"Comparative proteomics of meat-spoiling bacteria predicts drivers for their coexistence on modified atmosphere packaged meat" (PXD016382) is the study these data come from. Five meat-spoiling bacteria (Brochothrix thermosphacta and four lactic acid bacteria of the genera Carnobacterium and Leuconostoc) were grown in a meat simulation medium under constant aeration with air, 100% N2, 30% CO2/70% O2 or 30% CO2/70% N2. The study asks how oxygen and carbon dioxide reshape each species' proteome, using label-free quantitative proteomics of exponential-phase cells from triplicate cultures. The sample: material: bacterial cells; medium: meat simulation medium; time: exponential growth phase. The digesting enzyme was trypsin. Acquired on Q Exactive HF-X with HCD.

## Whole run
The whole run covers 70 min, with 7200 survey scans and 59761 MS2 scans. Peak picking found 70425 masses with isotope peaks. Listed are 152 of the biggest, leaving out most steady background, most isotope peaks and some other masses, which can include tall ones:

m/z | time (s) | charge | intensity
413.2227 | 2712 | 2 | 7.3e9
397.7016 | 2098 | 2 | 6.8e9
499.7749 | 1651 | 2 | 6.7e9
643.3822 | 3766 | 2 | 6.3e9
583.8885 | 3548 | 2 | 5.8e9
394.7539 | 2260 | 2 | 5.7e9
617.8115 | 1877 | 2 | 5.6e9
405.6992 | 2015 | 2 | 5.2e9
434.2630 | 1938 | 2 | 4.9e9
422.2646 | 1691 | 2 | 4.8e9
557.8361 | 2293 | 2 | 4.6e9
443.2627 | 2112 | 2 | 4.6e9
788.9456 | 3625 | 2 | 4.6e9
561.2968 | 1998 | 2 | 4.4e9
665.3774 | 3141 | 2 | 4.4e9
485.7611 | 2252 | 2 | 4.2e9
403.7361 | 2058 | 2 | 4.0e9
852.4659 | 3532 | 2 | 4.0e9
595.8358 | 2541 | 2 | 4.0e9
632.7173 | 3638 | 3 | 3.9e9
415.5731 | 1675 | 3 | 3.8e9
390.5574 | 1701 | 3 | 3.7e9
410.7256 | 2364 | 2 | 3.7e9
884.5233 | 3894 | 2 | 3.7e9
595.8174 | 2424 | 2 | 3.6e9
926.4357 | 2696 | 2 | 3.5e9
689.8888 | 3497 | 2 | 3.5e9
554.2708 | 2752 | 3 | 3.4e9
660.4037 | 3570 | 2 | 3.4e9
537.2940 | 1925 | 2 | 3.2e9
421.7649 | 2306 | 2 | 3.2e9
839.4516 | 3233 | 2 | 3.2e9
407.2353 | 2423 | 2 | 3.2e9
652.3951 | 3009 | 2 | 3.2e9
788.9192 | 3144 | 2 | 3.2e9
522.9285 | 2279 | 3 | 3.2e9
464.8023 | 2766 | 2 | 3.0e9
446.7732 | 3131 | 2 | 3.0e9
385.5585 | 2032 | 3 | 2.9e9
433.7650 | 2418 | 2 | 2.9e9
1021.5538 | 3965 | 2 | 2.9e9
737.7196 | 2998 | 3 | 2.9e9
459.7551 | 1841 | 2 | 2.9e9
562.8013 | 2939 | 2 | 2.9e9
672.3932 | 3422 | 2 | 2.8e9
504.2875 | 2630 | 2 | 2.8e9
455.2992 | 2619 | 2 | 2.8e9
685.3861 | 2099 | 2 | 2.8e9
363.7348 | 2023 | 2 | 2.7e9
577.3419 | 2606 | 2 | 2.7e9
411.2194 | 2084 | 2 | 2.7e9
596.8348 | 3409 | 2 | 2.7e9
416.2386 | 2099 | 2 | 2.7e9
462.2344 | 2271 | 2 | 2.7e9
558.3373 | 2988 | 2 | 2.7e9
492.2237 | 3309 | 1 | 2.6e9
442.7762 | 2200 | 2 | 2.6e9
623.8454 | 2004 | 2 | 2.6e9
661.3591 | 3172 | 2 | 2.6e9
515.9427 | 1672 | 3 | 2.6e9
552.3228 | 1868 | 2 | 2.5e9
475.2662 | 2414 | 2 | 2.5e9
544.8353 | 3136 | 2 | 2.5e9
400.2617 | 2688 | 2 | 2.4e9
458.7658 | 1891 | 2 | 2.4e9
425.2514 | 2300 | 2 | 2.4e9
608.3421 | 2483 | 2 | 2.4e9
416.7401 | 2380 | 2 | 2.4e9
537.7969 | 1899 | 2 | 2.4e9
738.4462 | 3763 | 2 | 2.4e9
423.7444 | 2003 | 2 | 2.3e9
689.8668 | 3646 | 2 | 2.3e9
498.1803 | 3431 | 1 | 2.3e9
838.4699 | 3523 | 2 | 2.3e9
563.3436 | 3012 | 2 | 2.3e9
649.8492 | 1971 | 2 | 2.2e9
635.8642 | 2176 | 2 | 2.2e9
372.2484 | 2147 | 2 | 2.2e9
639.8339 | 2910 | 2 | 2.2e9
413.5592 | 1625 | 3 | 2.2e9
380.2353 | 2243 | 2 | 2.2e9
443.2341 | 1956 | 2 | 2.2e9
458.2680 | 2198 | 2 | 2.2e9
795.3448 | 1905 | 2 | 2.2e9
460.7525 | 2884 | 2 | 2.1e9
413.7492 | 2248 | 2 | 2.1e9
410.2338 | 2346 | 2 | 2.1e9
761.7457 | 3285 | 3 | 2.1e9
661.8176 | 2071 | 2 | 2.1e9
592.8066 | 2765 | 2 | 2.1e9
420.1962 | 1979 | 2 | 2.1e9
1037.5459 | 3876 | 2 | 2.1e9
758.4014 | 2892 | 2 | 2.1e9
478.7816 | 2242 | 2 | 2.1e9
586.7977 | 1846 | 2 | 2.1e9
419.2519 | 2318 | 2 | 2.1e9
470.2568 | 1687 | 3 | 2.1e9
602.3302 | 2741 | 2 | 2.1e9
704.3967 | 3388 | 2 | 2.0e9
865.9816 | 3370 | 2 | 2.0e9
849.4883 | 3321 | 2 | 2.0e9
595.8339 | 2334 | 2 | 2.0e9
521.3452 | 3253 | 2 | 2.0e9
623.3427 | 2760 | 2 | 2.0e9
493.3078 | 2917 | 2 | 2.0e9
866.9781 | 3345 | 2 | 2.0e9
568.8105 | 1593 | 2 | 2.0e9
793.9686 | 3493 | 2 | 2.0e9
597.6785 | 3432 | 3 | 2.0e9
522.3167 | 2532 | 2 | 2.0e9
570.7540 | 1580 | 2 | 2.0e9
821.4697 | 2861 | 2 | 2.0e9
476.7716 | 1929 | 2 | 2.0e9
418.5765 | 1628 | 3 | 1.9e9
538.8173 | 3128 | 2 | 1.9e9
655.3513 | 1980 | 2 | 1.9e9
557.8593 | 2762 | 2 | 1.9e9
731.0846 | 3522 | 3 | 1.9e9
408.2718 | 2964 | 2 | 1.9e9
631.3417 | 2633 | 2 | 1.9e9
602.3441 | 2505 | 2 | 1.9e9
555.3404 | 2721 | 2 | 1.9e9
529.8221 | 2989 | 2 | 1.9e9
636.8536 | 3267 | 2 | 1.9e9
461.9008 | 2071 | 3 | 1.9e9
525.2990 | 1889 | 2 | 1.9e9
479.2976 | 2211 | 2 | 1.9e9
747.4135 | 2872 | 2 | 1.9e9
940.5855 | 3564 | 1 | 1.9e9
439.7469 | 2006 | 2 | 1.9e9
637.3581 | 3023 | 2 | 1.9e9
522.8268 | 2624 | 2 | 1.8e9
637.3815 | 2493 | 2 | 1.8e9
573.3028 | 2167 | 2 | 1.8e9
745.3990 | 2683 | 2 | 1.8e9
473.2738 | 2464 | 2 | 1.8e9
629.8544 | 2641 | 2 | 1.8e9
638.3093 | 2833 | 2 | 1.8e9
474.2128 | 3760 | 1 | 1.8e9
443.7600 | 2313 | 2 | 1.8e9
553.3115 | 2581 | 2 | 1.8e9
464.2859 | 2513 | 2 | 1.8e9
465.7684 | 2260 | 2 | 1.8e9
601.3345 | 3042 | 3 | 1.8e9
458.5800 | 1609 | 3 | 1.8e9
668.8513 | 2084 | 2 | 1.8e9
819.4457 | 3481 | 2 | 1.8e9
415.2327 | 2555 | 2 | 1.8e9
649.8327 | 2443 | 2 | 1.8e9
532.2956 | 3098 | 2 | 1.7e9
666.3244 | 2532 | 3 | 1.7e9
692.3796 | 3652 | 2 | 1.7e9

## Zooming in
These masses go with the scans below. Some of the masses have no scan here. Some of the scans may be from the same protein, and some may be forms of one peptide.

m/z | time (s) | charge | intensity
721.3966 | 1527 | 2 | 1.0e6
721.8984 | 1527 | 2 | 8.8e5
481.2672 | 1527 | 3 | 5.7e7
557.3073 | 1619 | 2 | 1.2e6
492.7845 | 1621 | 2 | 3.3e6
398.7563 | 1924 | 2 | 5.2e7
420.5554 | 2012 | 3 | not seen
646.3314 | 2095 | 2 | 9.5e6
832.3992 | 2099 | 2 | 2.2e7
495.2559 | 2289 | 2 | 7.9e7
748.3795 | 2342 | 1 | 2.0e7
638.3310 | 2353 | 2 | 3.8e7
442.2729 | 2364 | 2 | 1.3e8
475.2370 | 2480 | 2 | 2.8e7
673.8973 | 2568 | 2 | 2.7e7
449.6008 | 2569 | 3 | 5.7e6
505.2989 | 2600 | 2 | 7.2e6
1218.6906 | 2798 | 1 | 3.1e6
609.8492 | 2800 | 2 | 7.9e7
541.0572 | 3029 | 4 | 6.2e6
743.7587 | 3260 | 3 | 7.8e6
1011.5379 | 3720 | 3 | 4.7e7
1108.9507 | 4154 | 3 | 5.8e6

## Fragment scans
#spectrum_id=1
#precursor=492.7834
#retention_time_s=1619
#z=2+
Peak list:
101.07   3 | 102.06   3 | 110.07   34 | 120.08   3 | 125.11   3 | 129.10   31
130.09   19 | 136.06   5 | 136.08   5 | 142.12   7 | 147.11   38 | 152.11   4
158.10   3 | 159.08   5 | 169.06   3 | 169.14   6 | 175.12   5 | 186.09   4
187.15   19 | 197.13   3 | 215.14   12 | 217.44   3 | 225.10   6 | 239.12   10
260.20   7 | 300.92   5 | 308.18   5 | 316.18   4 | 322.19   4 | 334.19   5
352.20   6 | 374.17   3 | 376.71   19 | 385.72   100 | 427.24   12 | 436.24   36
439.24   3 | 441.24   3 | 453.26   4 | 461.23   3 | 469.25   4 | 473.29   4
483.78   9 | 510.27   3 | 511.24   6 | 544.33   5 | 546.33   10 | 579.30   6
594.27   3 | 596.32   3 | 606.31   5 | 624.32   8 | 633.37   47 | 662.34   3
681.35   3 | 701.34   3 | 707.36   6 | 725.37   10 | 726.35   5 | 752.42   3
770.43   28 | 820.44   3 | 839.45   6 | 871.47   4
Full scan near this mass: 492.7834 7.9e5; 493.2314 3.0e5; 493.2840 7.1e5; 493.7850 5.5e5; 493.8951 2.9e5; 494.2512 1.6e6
Annotation: 147.11 y1 +K; 260.20 y2 +L; 546.33 y5 +ANT; 633.37 y6 +S; 770.43 y7 +H; 385.72 y7++; 871.47 y8 +T; 436.24 y8++; 215.14 b2 +LT; 352.20 b3 +H; 439.24 b4 +S; 510.27 b5 +A; 624.32 b6 +N; 725.37 b7 +T; 129.10 y1-H2O; 130.09 y1-NH3; 752.42 y7-H2O; 376.71 y7-H2O++; 427.24 y8-H2O++; 197.13 b2-H2O; 334.19 b3-H2O; 606.31 b6-H2O; 707.36 b7-H2O; 820.44 b8-H2O; 187.15 a2; 596.32 a6; 483.78 precursor-H2O++; 158.10 int AN-CO; 159.08 int SA; 186.09 int AN; 225.10 int HS; 239.12 int TH; 374.17 int SANT; 110.07 imm. H
Interpretation: LTHSANTLK (prob. 0.99)
From: L-lactate dehydrogenase (ldhL, A0A2X0QLU9)

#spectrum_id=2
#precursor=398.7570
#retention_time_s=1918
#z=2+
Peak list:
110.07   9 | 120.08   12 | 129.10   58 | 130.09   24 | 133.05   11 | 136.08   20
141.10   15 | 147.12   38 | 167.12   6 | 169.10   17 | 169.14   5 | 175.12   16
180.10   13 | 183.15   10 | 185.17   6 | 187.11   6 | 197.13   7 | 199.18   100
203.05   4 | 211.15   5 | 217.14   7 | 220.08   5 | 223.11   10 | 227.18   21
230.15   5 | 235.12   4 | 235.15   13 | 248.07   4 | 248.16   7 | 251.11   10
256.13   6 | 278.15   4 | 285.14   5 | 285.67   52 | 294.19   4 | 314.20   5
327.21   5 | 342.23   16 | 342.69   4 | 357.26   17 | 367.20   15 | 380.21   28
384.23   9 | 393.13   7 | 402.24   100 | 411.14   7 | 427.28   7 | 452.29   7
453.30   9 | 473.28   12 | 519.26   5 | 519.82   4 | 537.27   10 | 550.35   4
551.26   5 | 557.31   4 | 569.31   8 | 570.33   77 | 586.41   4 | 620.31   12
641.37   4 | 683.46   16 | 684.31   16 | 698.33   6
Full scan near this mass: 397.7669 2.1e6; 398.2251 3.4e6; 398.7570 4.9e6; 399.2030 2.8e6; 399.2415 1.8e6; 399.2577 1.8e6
Annotation: 147.12 y1 +K; 248.16 y2 +T; 402.24 y4 +PG; 473.28 y5 +A; 570.33 y6 +P; 285.67 y6++; 227.18 b2 +LI; 129.10 y1-H2O; 130.09 y1-NH3; 230.15 y2-H2O; 384.23 y4-H2O; 199.18 a2; 141.10 int PA-CO; 169.10 int PA; 183.15 int IP-CO; 211.15 int IP; 256.13 int PGT
Interpretation: LIPAPGTK (prob. 0.99)
From: UPF0210 protein BTBSAS_10170 (BTBSAS_10170, A0A1D2KX52)

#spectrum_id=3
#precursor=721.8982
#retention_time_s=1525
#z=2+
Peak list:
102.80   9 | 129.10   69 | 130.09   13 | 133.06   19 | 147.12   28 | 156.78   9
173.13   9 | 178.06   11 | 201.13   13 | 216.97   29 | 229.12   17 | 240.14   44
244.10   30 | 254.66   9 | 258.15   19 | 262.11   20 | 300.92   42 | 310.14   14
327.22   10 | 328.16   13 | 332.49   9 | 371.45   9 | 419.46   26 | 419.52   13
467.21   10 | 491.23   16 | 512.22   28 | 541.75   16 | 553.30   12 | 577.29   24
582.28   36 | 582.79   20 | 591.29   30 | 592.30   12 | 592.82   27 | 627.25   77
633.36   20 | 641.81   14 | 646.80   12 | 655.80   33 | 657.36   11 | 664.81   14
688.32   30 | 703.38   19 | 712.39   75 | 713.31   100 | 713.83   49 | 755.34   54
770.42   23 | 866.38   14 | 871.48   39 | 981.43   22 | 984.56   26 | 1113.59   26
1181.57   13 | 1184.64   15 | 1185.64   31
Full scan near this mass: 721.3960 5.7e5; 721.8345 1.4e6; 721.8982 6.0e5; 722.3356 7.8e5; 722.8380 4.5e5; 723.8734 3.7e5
Annotation: 147.12 y1 +K; 633.36 y6; 770.42 y7 +H; 871.48 y8 +T; 984.56 y9 +L; 1113.59 y10 +E; 1184.64 y11 +A; 592.82 y11++; 258.15 b2 +EK; 129.10 y1-H2O; 130.09 y1-NH3; 240.14 b2-H2O; 553.30 b5-H2O; 582.79 b11-H2O++; 712.39 precursor-H2O++; 1185.64 y11 isotope
Interpretation: EKAELTHSANTLK isolated at M+1 (prob. 0.99)
From: L-lactate dehydrogenase (ldhL, A0A2X0QLU9)

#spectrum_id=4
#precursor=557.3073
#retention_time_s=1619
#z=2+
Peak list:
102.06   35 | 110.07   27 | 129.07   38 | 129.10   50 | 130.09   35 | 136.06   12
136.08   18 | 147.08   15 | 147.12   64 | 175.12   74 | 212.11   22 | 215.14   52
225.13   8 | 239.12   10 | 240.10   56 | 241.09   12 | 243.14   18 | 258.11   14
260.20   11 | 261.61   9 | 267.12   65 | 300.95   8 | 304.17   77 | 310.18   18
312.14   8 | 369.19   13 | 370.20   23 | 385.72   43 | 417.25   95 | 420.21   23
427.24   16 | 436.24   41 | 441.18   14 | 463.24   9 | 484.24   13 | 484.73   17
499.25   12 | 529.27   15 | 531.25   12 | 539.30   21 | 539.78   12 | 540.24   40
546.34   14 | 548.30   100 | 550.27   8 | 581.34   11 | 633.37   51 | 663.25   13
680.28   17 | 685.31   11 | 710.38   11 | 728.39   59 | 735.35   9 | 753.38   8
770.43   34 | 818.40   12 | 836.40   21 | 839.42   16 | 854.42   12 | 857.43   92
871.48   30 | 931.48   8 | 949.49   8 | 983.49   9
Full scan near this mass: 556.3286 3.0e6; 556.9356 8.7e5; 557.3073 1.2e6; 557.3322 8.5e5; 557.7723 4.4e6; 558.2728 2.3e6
Against scan 1, the neutral mass is about 129.05 Da heavier. The peaks in common include that scan's y1, y2, y5, y6, y7, y7++, y8 and y8++. Shifted by that mass: scan 1's b7 to 854.42 (b8 here).
Annotation: 147.12 y1 +K; 260.20 y2 +L; 546.34 y5 +ANT; 633.37 y6 +S; 770.43 y7 +H; 385.72 y7++; 871.48 y8 +T; 436.24 y8++; 243.14 b2 +EL; 854.42 b8; 129.10 y1-H2O; 130.09 y1-NH3; 427.24 y8-H2O++; 225.13 b2-H2O; 463.24 b4-H2O; 550.27 b5-H2O; 735.35 b7-H2O; 836.40 b8-H2O; 949.49 b9-H2O; 102.06 a1; 215.14 a2; 548.30 precursor-H2O++; 110.07 imm. H
Interpretation: ELTHSANTLK (prob. 0.99)
From: L-lactate dehydrogenase (ldhL, A0A2X0QLU9)

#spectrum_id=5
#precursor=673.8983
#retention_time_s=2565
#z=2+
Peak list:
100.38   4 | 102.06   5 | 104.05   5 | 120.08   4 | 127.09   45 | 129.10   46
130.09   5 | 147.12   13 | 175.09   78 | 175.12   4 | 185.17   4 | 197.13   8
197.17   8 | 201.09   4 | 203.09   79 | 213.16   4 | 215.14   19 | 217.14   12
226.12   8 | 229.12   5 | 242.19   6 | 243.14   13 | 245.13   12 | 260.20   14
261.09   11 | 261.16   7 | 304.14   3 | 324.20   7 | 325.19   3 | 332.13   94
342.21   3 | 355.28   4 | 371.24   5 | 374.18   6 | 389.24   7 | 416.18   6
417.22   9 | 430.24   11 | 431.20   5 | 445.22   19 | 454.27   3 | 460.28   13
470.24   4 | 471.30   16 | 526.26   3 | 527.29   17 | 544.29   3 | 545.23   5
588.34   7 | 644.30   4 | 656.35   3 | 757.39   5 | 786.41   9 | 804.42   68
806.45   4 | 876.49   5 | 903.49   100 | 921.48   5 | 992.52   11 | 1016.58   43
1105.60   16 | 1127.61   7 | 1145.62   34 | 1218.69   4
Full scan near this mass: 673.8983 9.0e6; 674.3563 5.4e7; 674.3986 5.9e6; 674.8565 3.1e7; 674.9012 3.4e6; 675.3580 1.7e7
Annotation: 147.12 y1 +K; 261.16 y2 +N; 471.30 y4 +PL; 806.45 y7 +SFT; 921.48 y8 +D; 992.52 y9 +A; 1105.60 y10 +I; 1218.69 y11 +I; 242.19 b2 +KI; 355.28 b3 +I; 876.49 b8; 129.10 y1-H2O; 130.09 y1-NH3; 454.27 y4-NH3; 430.24 b8-NH3++; 120.08 imm. F
Interpretation: KIIADSFTPLNK (prob. 0.90)
From: L-lactate dehydrogenase (ldhL, A0A2X0QLU9)
Probable second peptide in the scan: AMEIVESQAELK [z=2] - 203.09 b2; 260.20 y2; 332.13 b3; 389.24 y3; 445.22 b4; 460.28 y4; 588.34 y5; 804.42 y7; 903.49 y8; 1016.58 y9; 1145.62 y10

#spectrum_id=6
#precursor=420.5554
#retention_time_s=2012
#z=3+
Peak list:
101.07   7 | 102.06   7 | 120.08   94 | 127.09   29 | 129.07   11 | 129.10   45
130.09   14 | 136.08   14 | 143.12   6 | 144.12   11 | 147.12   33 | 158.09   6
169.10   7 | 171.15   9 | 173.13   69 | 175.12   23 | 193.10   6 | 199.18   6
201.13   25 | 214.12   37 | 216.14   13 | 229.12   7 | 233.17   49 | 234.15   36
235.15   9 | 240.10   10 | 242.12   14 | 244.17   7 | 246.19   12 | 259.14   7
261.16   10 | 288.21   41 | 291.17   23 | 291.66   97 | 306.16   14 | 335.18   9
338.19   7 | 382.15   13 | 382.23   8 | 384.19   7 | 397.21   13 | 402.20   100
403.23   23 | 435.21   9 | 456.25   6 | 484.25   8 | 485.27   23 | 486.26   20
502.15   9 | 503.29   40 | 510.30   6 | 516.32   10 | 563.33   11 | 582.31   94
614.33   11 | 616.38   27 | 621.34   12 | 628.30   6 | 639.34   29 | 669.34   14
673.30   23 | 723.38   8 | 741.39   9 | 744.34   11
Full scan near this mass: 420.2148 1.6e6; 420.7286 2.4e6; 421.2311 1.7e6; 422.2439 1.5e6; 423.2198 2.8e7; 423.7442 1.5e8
Annotation: 175.12 y1 +R; 288.21 y2 +L; 403.23 y3 +D; 516.32 y4 +L; 673.30 b6; 744.34 b7 +A; 158.09 y1-NH3; 741.39 y7-H2O; 102.06 imm. E
Interpretation: NRTEGDALDLR (prob. 0.90)
From: L-lactate dehydrogenase (ldhL, A0A2X0QLU9)

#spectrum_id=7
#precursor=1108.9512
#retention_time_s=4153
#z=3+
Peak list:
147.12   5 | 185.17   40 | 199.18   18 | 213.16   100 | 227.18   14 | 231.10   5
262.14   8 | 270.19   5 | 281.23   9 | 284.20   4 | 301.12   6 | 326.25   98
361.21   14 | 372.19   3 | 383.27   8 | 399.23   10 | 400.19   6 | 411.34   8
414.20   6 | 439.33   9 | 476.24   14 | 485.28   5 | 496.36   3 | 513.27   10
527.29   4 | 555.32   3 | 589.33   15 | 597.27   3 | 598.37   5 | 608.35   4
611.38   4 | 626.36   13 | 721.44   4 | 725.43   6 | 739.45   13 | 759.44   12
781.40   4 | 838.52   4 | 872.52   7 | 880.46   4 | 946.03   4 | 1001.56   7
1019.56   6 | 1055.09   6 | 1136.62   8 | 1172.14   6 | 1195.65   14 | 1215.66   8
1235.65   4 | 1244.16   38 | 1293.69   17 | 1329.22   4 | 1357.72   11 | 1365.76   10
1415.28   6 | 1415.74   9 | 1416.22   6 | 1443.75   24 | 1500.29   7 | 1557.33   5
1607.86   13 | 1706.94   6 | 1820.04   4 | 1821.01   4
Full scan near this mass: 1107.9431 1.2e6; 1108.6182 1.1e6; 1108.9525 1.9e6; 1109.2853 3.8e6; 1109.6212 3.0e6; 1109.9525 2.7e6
Annotation: 147.12 y1 +K; 262.14 y2 +D; 361.21 y3 +V; 476.24 y4 +D; 589.33 y5 +L; 759.44 y7 +GI; 872.52 y8 +L; 1001.56 y9 +E; 1195.65 y11 +GH; 1365.76 y13 +GI; 1607.86 y15 +NQ; 1706.94 y16 +V; 946.03 y18++ +AL; 1019.56 y19++ +F; 1055.09 y20++ +A; 1136.62 y21++ +Y; 1172.14 y22++ +A; 1215.66 y23++ +S; 1244.16 y24++ +G; 1293.69 y25++ +V; 1329.22 y26++ +A; 1357.72 y27++ +G; 1443.75 y29++ +GD; 1500.29 y30++ +I; 213.16 b2 +VI; 326.25 b3 +L; 439.33 b4 +I; 496.36 b5 +G; 611.38 b6 +D; 739.45 b8 +GA; 838.52 b9 +V; 1235.65 y24-NH3++; 721.44 b8-H2O; 185.17 a2; 411.34 a4; 199.18 int IL-CO; 227.18 int IL; 284.20 int LIG; 301.12 int GDGA; 399.23 int LIGD
Interpretation: VILIGDGAVGSAYAFALVNQGIGHELGILDVDK (prob. 0.99)
From: L-lactate dehydrogenase (ldhL, A0A2X0QLU9)

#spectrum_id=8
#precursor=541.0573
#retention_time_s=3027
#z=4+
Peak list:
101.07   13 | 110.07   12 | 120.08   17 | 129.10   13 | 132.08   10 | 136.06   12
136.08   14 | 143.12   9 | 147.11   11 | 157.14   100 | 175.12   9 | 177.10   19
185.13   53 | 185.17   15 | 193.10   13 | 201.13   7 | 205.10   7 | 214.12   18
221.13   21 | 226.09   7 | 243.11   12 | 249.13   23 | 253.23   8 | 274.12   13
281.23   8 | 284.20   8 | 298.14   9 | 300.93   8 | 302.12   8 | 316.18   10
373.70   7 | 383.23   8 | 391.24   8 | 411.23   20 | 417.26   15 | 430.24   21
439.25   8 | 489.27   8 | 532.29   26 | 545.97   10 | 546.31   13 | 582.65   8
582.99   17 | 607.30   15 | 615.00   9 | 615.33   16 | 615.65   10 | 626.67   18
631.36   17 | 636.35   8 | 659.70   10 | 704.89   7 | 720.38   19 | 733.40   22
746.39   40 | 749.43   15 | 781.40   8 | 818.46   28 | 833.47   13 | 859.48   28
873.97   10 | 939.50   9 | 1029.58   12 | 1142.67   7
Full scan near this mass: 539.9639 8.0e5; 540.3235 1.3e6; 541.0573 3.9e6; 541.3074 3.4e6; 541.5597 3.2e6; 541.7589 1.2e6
Annotation: 175.12 y1 +R; 417.26 y3 +KN; 532.29 y4 +D; 631.36 y5 +V; 316.18 y5++; 746.39 y6 +D; 373.70 y6++; 859.48 y7 +L; 430.24 y7++; 1029.58 y9 +GI; 1142.67 y10 +L; 704.89 y12++ +HE; 733.40 y13++ +G; 489.27 y13+++; 818.46 y15++ +GI; 545.97 y15+++; 939.50 y17++ +NQ; 626.67 y17+++; 659.70 y18+++ +V; 185.13 b2 +AL; 284.20 b3 +V; 873.97 y16-NH3++; 157.14 a2; 214.12 int VN; 243.11 int NQ; 101.07 imm. Q; 110.07 imm. H; 546.31 y15+++ isotope
Interpretation: ALVNQGIGHELGILDVDKNR (prob. 0.99)
From: L-lactate dehydrogenase (ldhL, A0A2X0QLU9)

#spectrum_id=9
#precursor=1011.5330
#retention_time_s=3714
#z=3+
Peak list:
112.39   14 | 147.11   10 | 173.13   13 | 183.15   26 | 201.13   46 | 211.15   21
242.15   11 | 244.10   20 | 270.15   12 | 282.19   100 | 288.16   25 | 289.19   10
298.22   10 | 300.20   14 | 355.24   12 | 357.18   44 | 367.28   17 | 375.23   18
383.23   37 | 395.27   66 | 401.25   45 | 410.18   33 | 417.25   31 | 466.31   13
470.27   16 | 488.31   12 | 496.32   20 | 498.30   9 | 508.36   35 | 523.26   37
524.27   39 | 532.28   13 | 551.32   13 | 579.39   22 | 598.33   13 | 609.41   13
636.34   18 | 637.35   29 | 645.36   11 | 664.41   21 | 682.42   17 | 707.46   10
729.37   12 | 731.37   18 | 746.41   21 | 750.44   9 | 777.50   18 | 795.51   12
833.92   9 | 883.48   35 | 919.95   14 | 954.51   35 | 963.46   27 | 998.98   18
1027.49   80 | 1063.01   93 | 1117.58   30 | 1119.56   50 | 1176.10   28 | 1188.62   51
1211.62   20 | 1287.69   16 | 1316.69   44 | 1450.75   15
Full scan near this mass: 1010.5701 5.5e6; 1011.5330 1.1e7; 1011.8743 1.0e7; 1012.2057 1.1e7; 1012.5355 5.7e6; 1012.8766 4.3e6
Annotation: 147.11 y1 +K; 289.19 y3 +AA; 417.25 y4 +Q; 532.28 y5 +D; 645.36 y6 +L; 746.41 y7 +T; 883.48 y8 +H; 954.51 y9 +A; 1117.58 y10 +Y; 1188.62 y11 +A; 1287.69 y12 +V; 1450.75 y13 +Y; 833.92 y15++ +TD; 919.95 y17++ +GD; 963.46 y18++ +S; 998.98 y19++ +A; 1027.49 y20++ +G; 1063.01 y21++ +A; 1119.56 y22++ +I; 1176.10 y23++ +L; 1211.62 y24++ +A; 1316.69 y26++ +PI; 201.13 b2 +IS; 300.20 b3 +V; 401.25 b4 +T; 498.30 b5 +P; 682.42 b7 +IA; 795.51 b8 +L; 282.19 b3-H2O; 383.23 b4-H2O; 664.41 b7-H2O; 777.50 b8-H2O; 173.13 a2; 183.15 int PI-CO; 211.15 int PI; 242.15 int IAG; 244.10 int DQ; 270.15 int SVT-H2O; 288.16 int SVT; 298.22 int IAL; 355.24 int LIAG; 357.18 int LDQ; 395.27 int PIAL; 508.36 int PIALI; 579.39 int PIALIA
Interpretation: ISVTPIALIAGASGDTDYVAYAHTLDQAAK (prob. 0.90)
From: UPF0210 protein BTBSAS_10170 (BTBSAS_10170, A0A1D2KX52)

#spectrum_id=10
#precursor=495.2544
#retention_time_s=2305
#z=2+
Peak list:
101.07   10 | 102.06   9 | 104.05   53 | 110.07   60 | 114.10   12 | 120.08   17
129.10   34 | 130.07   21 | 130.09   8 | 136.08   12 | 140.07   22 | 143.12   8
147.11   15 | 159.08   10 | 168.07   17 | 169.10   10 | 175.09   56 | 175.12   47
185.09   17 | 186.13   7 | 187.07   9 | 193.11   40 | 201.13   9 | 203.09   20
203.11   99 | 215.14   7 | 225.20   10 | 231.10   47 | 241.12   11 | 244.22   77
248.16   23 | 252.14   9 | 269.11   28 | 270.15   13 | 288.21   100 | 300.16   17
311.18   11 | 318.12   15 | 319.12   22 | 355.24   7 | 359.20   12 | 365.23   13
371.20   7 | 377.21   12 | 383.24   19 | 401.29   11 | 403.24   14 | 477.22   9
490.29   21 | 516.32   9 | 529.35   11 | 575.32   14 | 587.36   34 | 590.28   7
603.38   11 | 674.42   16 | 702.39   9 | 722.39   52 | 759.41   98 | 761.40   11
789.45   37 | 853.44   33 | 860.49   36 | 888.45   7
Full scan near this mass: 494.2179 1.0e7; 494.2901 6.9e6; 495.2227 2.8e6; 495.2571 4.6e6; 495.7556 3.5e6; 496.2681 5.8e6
Compared with scan 6, this peptide measures about 270.15 Da lighter. Shared peaks include scan 6's y1, y2, y3 and y4.
Annotation: 175.12 y1 +R; 288.21 y2 +L; 403.24 y3 +D; 516.32 y4 +L; 587.36 y5 +A; 702.39 y6 +D; 759.41 y7 +G; 888.45 y8 +E; 231.10 b2 +TE; 203.11 a2; 300.16 int DAL; 102.06 imm. E
Interpretation: TEGDALDLR (prob. 0.99)
From: L-lactate dehydrogenase (ldhL, A0A2X0QLU9)

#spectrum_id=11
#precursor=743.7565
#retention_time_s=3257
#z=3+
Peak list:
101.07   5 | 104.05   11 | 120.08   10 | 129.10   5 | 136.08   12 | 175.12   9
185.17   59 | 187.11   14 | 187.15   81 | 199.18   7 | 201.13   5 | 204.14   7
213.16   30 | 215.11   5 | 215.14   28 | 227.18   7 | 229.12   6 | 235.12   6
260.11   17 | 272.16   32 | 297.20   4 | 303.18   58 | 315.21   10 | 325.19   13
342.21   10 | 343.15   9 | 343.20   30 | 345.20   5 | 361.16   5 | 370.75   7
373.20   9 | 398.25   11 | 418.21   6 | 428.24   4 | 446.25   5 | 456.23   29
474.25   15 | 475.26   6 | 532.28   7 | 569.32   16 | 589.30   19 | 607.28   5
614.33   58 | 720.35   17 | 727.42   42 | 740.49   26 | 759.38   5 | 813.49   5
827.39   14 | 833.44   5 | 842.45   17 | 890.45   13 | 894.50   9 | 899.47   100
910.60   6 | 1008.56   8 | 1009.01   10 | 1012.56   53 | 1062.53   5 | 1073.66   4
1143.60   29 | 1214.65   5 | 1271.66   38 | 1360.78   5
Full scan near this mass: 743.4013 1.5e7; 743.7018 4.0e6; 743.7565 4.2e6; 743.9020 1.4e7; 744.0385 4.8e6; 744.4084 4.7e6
Annotation: 175.12 y1 +R; 740.49 y6; 370.75 y6++; 910.60 y8 +GI; 1073.66 y9 +Y; 1360.78 y12 +SAE; 894.50 y16++; 1008.56 y18++ +EV; 213.16 b2 +LV; 342.21 b3 +E; 185.17 a2; 101.07 imm. Q; 136.08 imm. Y
Interpretation: LVEVGEQISAEYGIPIINKR isolated at M+1 (prob. 0.90)
From: UPF0210 protein BTBSAS_10170 (BTBSAS_10170, A0A1D2KX52)

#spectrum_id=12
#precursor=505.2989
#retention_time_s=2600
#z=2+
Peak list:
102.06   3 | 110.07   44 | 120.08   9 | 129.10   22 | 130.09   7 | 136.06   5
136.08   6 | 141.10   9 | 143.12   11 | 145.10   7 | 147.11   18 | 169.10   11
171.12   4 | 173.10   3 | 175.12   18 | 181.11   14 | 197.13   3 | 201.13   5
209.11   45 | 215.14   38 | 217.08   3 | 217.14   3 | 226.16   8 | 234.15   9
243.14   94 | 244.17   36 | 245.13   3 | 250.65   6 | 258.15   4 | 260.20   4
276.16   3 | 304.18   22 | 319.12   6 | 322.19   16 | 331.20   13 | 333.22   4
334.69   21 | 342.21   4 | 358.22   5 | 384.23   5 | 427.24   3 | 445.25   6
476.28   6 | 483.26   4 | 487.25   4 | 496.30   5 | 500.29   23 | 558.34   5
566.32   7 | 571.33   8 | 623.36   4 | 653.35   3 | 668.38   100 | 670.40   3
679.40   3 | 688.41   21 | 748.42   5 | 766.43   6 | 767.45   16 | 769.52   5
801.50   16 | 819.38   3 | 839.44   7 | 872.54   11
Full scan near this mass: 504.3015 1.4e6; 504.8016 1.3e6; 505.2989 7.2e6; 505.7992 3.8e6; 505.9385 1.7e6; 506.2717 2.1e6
Annotation: 147.11 y1 +K; 244.17 y2 +P; 331.20 y3 +S; 688.41 y6 +PFL; 801.50 y7 +L; 872.54 y8 +A; 209.11 b2 +HA; 322.19 b3 +L; 566.32 b5 +PF; 679.40 b6 +L; 766.43 b7 +S; 129.10 y1-H2O; 130.09 y1-NH3; 226.16 y2-H2O; 670.40 y6-H2O; 304.18 b3-H2O; 748.42 b7-H2O; 181.11 a2; 496.30 precursor-H2O++; 358.22 int LPF; 445.25 int PFLS; 110.07 imm. H; 120.08 imm. F
Interpretation: HALPFLSPK (prob. 0.90)
From: L-lactate dehydrogenase (ldhL, A0A2X0QLU9)

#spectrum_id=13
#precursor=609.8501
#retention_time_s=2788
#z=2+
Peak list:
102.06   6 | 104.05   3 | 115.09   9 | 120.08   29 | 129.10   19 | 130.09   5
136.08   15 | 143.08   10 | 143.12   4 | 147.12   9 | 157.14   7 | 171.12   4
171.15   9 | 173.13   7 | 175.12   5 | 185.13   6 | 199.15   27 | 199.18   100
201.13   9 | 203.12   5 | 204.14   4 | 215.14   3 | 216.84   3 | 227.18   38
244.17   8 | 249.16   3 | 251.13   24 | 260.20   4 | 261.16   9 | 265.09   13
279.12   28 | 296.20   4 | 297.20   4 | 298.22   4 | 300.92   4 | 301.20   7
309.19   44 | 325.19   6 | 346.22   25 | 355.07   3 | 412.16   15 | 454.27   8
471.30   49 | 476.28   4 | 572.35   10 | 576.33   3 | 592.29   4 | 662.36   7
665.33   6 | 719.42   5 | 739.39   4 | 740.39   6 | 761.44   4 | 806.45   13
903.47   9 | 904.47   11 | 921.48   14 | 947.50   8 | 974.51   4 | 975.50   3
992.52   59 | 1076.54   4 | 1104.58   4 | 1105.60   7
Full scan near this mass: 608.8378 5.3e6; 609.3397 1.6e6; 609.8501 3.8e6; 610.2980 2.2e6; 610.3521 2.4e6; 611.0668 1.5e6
Compared with scan 5, the neutral mass is about 128.10 Da lighter. Shared peaks include scan 5's y1, y2, y4, y7, y8, y9 and y10. Moved by the same mass: that scan's b3 to 227.18 (b2 here).
Annotation: 147.12 y1 +K; 261.16 y2 +N; 471.30 y4 +PL; 572.35 y5 +T; 719.42 y6 +F; 806.45 y7 +S; 921.48 y8 +D; 992.52 y9 +A; 1105.60 y10 +I; 227.18 b2 +II; 298.22 b3 +A; 129.10 y1-H2O; 130.09 y1-NH3; 454.27 y4-NH3; 903.47 y8-H2O; 974.51 y9-H2O; 975.50 y9-NH3; 199.18 a2; 157.14 int IA-CO; 185.13 int IA; 325.19 int PLN; 120.08 imm. F
Interpretation: IIADSFTPLNK (prob. 0.99)
From: L-lactate dehydrogenase (ldhL, A0A2X0QLU9)

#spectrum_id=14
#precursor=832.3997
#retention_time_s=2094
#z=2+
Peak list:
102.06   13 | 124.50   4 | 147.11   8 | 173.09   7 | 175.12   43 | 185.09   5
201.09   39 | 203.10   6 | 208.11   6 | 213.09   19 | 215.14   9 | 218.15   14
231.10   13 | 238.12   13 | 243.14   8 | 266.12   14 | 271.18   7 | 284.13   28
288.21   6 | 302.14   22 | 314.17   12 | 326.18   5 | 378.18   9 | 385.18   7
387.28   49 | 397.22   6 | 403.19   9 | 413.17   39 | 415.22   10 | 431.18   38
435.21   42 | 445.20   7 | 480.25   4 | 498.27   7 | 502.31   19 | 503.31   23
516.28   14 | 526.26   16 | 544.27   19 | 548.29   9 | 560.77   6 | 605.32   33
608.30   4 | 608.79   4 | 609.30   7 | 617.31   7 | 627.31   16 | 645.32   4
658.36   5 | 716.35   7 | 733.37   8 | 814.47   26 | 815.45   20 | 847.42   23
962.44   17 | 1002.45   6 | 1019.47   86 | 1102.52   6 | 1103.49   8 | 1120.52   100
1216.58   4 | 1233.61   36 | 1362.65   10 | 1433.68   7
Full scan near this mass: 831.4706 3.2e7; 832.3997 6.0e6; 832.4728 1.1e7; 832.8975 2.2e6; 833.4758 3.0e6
Annotation: 147.11 y1 +K; 218.15 y2 +A; 378.18 y3 +C[+57.0215]; 435.21 y4 +G; 548.29 y5 +L; 605.32 y6 +G; 733.37 y7 +Q; 847.42 y8 +N; 962.44 y9 +D; 1019.47 y10 +G; 1120.52 y11 +T; 560.77 y11++; 1233.61 y12 +L; 617.31 y12++; 1362.65 y13 +E; 1433.68 y14 +A; 231.10 b2 +ET; 302.14 b3 +A; 431.18 b4 +E; 544.27 b5 +L; 645.32 b6 +T; 716.35 y7-NH3; 1002.45 y10-NH3; 1102.52 y11-H2O; 1103.49 y11-NH3; 1216.58 y12-NH3; 608.30 y12-H2O++; 608.79 y12-NH3++; 213.09 b2-H2O; 284.13 b3-H2O; 413.17 b4-H2O; 526.26 b5-H2O; 627.31 b6-H2O; 102.06 a1; 203.10 a2; 403.19 a4; 516.28 a5; 173.09 int TA; 201.09 int AE; 215.14 int LT; 243.14 int EL; 314.17 int AEL; 415.22 int TAEL
Interpretation: ETAELTGDNQGLGC[+57.0215]AK (prob. 0.99)
From: UPF0210 protein BTBSAS_10170 (BTBSAS_10170, A0A1D2KX52)

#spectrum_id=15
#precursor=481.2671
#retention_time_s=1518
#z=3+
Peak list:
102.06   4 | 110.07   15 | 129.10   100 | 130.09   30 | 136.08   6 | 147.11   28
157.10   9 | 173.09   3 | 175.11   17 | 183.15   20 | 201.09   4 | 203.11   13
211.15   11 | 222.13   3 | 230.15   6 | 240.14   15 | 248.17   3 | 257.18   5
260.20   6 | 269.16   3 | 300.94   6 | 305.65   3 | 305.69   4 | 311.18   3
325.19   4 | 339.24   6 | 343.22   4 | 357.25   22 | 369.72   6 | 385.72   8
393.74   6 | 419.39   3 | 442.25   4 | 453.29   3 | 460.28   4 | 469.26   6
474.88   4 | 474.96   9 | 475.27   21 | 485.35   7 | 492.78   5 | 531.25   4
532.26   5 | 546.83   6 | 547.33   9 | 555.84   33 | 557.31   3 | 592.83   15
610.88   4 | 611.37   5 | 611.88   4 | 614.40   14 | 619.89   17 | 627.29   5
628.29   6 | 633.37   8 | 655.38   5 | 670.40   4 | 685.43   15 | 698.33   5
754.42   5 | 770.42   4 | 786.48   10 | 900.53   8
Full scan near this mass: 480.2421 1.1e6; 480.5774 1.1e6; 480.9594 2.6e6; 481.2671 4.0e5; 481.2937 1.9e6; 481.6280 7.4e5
Against scan 4, the neutral mass is about 328.18 Da heavier. The peaks in common include scan 4's y1, y2, y6, y7 and y7++.
Annotation: 147.11 y1 +K; 260.20 y2 +L; 633.37 y6; 770.42 y7 +H; 385.72 y7++; 492.78 y9++ +LT; 557.31 y10++ +E; 592.83 y11++ +A; 129.10 y1-H2O; 130.09 y1-NH3; 240.14 b2-H2O; 311.18 b3-H2O; 102.06 a1; 230.15 a2; 475.27 precursor-H2O+++; 110.07 imm. H
Interpretation: EKAELTHSANTLK (prob. 0.99)
From: L-lactate dehydrogenase (ldhL, A0A2X0QLU9)
Probable second peptide in the scan: TTKPINTAEKPIK [z=3] - 203.11 b2; 357.25 y3; 485.35 y4; 614.40 y5; 655.38 b6; 685.43 y6; 786.48 y7; 900.53 y8

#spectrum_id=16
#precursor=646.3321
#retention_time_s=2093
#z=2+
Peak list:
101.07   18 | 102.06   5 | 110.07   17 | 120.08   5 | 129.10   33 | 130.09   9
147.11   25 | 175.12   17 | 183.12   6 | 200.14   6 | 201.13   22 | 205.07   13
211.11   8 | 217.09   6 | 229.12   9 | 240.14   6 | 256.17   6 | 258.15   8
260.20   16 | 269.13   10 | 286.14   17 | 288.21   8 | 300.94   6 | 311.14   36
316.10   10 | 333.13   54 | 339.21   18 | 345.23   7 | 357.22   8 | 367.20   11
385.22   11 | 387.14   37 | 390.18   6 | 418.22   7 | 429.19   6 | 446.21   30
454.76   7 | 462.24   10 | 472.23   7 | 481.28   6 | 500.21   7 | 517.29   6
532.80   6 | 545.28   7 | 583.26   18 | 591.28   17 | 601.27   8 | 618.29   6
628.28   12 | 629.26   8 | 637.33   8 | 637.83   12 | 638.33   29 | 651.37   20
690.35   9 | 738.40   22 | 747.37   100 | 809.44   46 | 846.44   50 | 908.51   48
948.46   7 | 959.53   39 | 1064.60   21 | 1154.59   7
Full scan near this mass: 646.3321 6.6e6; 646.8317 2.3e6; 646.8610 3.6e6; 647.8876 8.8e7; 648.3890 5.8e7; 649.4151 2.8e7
Annotation: 175.12 y1 +R; 462.24 y4 +ASE; 591.28 y5 +E; 690.35 y6 +V; 747.37 y7 +G; 846.44 y8 +V; 959.53 y9 +L; 205.07 b2 +M[+15.9949]G; 333.13 b3 +Q; 446.21 b4 +L; 545.28 b5 +V; 269.13 b3-CH4SO; 316.10 b3-NH3; 429.19 b4-NH3; 481.28 b5-CH4SO; 418.22 a4; 637.33 precursor-H2O++; 256.17 int VGV; 101.07 imm. Q; 102.06 imm. E; 637.83 precursor-H2O++ isotope
Interpretation: M[+15.9949]GQLVGVEASER (prob. 0.99)
From: UPF0210 protein BTBSAS_10170 (BTBSAS_10170, A0A1D2KX52)
Probable second peptide in the scan: EVGVVASPHELR [z=2] - 229.12 b2; 286.14 b3; 288.21 y2; 385.22 b4; 651.37 y5; 738.40 y6; 809.44 y7; 908.51 y8; 1064.60 y10

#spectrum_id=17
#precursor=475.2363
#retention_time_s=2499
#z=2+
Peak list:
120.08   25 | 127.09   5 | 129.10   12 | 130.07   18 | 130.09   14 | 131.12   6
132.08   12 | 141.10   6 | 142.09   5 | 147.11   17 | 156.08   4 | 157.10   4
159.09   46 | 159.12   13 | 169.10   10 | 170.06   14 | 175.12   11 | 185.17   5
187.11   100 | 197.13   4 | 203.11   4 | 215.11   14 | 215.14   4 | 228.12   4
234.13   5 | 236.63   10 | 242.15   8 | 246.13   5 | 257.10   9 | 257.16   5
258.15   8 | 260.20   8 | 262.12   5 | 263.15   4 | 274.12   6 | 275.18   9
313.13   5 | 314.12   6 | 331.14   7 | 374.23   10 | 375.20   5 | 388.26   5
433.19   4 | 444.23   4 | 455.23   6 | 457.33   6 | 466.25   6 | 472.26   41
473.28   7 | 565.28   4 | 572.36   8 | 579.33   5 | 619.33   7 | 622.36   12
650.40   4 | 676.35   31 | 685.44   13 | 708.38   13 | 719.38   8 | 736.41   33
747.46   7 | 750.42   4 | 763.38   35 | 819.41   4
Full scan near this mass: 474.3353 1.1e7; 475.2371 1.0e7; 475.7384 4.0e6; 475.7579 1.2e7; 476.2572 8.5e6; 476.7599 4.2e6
Annotation: 175.12 y1 +R; 375.20 y3 +AE; 472.26 y4 +P; 236.63 y4++; 619.33 y5 +F; 676.35 y6 +G; 763.38 y7 +S; 274.12 b2 +WS; 331.14 b3 +G; 455.23 y4-NH3; 228.12 y4-NH3++; 313.13 b3-H2O; 246.13 a2; 120.08 imm. F; 159.09 imm. W
Interpretation: WSGFPAER (prob. 0.99)
From: L-lactate dehydrogenase (ldhL, A0A2X0QLU9)

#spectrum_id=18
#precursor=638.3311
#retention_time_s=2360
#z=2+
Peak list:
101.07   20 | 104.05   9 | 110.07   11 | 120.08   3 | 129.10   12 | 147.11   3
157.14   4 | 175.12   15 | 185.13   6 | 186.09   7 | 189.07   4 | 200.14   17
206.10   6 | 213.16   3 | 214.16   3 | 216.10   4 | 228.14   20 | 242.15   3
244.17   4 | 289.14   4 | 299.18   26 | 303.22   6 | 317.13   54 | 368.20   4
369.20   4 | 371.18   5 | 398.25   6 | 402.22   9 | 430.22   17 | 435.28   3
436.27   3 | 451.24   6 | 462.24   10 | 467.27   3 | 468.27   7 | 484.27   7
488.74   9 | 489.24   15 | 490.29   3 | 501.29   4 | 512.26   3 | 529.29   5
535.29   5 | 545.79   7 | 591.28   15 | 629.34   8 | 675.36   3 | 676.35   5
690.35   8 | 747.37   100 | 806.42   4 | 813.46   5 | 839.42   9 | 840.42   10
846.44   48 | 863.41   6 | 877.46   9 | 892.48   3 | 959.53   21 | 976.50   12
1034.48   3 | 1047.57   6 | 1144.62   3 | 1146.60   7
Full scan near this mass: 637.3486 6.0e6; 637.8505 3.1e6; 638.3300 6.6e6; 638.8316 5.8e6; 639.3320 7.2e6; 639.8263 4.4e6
Against scan 16, the neutral mass is about 16.00 Da lighter. Shared peaks include that scan's y1, y4, y5, y6, y7, y8 and y9. Shifted by that mass: that scan's b2 to 189.07, b3 to 317.13, b4 to 430.22, b5 to 529.29.
Annotation: 175.12 y1 +R; 462.24 y4 +ASE; 591.28 y5 +E; 690.35 y6 +V; 747.37 y7 +G; 846.44 y8 +V; 959.53 y9 +L; 1144.62 y11 +GQ; 189.07 b2 +MG; 317.13 b3 +Q; 430.22 b4 +L; 529.29 b5 +V; 535.29 y10-H2O++; 512.26 b5-NH3; 289.14 a3; 402.22 a4; 501.29 a5; 186.09 int GQ; 213.16 int LV; 214.16 int QL-CO; 242.15 int QL; 101.07 imm. Q; 104.05 imm. M
Interpretation: MGQLVGVEASER (prob. 0.99)
From: UPF0210 protein BTBSAS_10170 (BTBSAS_10170, A0A1D2KX52)
Probable second peptide in the scan: NLAVASTM[+15.9949]GPGLK [z=2] - 147.11 y1; 228.14 b2; 299.18 b3; 398.25 b4; 806.42 y8; 877.46 y9; 1047.57 y11

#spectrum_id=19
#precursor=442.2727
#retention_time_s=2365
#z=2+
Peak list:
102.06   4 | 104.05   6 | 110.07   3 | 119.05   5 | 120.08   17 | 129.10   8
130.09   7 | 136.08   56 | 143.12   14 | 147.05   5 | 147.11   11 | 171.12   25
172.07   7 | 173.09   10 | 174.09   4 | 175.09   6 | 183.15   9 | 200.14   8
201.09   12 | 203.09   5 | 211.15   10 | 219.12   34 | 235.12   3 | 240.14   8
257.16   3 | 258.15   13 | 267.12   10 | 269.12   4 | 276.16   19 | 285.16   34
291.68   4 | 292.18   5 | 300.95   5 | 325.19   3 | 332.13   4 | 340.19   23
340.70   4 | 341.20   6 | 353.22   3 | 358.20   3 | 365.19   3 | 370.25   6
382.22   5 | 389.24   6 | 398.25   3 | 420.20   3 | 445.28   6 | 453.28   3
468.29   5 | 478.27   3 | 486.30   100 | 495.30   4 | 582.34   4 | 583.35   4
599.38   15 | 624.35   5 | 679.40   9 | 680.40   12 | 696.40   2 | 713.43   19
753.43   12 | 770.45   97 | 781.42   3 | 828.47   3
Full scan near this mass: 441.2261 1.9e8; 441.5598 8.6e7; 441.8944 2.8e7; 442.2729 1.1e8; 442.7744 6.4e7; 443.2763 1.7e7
Annotation: 147.11 y1 +K; 276.16 y2 +E; 389.24 y3 +I; 486.30 y4 +P; 599.38 y5 +L; 713.43 y6 +N; 770.45 y7 +G; 171.12 b2 +IG; 285.16 b3 +N; 398.25 b4 +L; 495.30 b5 +P; 129.10 y1-H2O; 130.09 y1-NH3; 258.15 y2-H2O; 468.29 y4-H2O; 696.40 y6-NH3; 753.43 y7-NH3; 478.27 b5-NH3; 143.12 a2; 257.16 a3; 370.25 a4; 172.07 int GN; 183.15 int LP-CO; 211.15 int LP; 325.19 int NLP; 340.19 int PIE; 382.22 int GNLP; 453.28 int LPIE; 102.06 imm. E
Interpretation: IGNLPIEK (prob. 0.99)
From: L-lactate dehydrogenase (ldhL, A0A2X0QLU9)

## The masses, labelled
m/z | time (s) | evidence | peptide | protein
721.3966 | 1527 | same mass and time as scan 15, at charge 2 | EKAELTHSANTLK | ldhL
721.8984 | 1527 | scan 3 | EKAELTHSANTLK isolated at M+1 | ldhL
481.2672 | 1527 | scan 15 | EKAELTHSANTLK | ldhL
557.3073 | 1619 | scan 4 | ELTHSANTLK | ldhL
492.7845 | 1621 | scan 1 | LTHSANTLK | ldhL
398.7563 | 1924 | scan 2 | LIPAPGTK | UPF0210 protein BTBSAS_10170 (A0A1D2KX52)
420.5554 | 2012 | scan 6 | NRTEGDALDLR | ldhL
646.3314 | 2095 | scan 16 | M[+15.9949]GQLVGVEASER | UPF0210 protein BTBSAS_10170 (A0A1D2KX52)
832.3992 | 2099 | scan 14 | ETAELTGDNQGLGC[+57.0215]AK | UPF0210 protein BTBSAS_10170 (A0A1D2KX52)
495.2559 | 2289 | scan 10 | TEGDALDLR | ldhL
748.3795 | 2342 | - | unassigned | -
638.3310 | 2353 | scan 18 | MGQLVGVEASER | UPF0210 protein BTBSAS_10170 (A0A1D2KX52)
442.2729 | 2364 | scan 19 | IGNLPIEK | ldhL
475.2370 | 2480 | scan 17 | WSGFPAER | ldhL
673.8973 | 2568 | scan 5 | KIIADSFTPLNK | ldhL
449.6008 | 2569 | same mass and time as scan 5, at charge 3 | KIIADSFTPLNK | ldhL
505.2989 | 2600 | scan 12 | HALPFLSPK | ldhL
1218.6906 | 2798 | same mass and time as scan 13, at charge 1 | IIADSFTPLNK | ldhL
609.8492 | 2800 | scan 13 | IIADSFTPLNK | ldhL
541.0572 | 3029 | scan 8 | ALVNQGIGHELGILDVDKNR | ldhL
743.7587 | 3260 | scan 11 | LVEVGEQISAEYGIPIINKR isolated at M+1 | UPF0210 protein BTBSAS_10170 (A0A1D2KX52)
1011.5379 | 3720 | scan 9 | ISVTPIALIAGASGDTDYVAYAHTLDQAAK | UPF0210 protein BTBSAS_10170 (A0A1D2KX52)
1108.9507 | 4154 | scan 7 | VILIGDGAVGSAYAFALVNQGIGHELGILDVDK | ldhL

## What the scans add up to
- Scans 1, 3, 4, 5, 6, 7, 8, 10, 12, 13, 15, 17 and 19: 12 peptides of L-lactate dehydrogenase (ldhL, A0A2X0QLU9). These scans cover residues 9-61, 135-142, 191-198 and 293-317 of its 317 residues.
- Scans 2, 9, 11, 14, 16 and 18: 5 peptides of UPF0210 protein BTBSAS_10170 (BTBSAS_10170, A0A1D2KX52). These scans cover residues 55-104, 170-185, 252-263 and 401-408 of its 451 residues.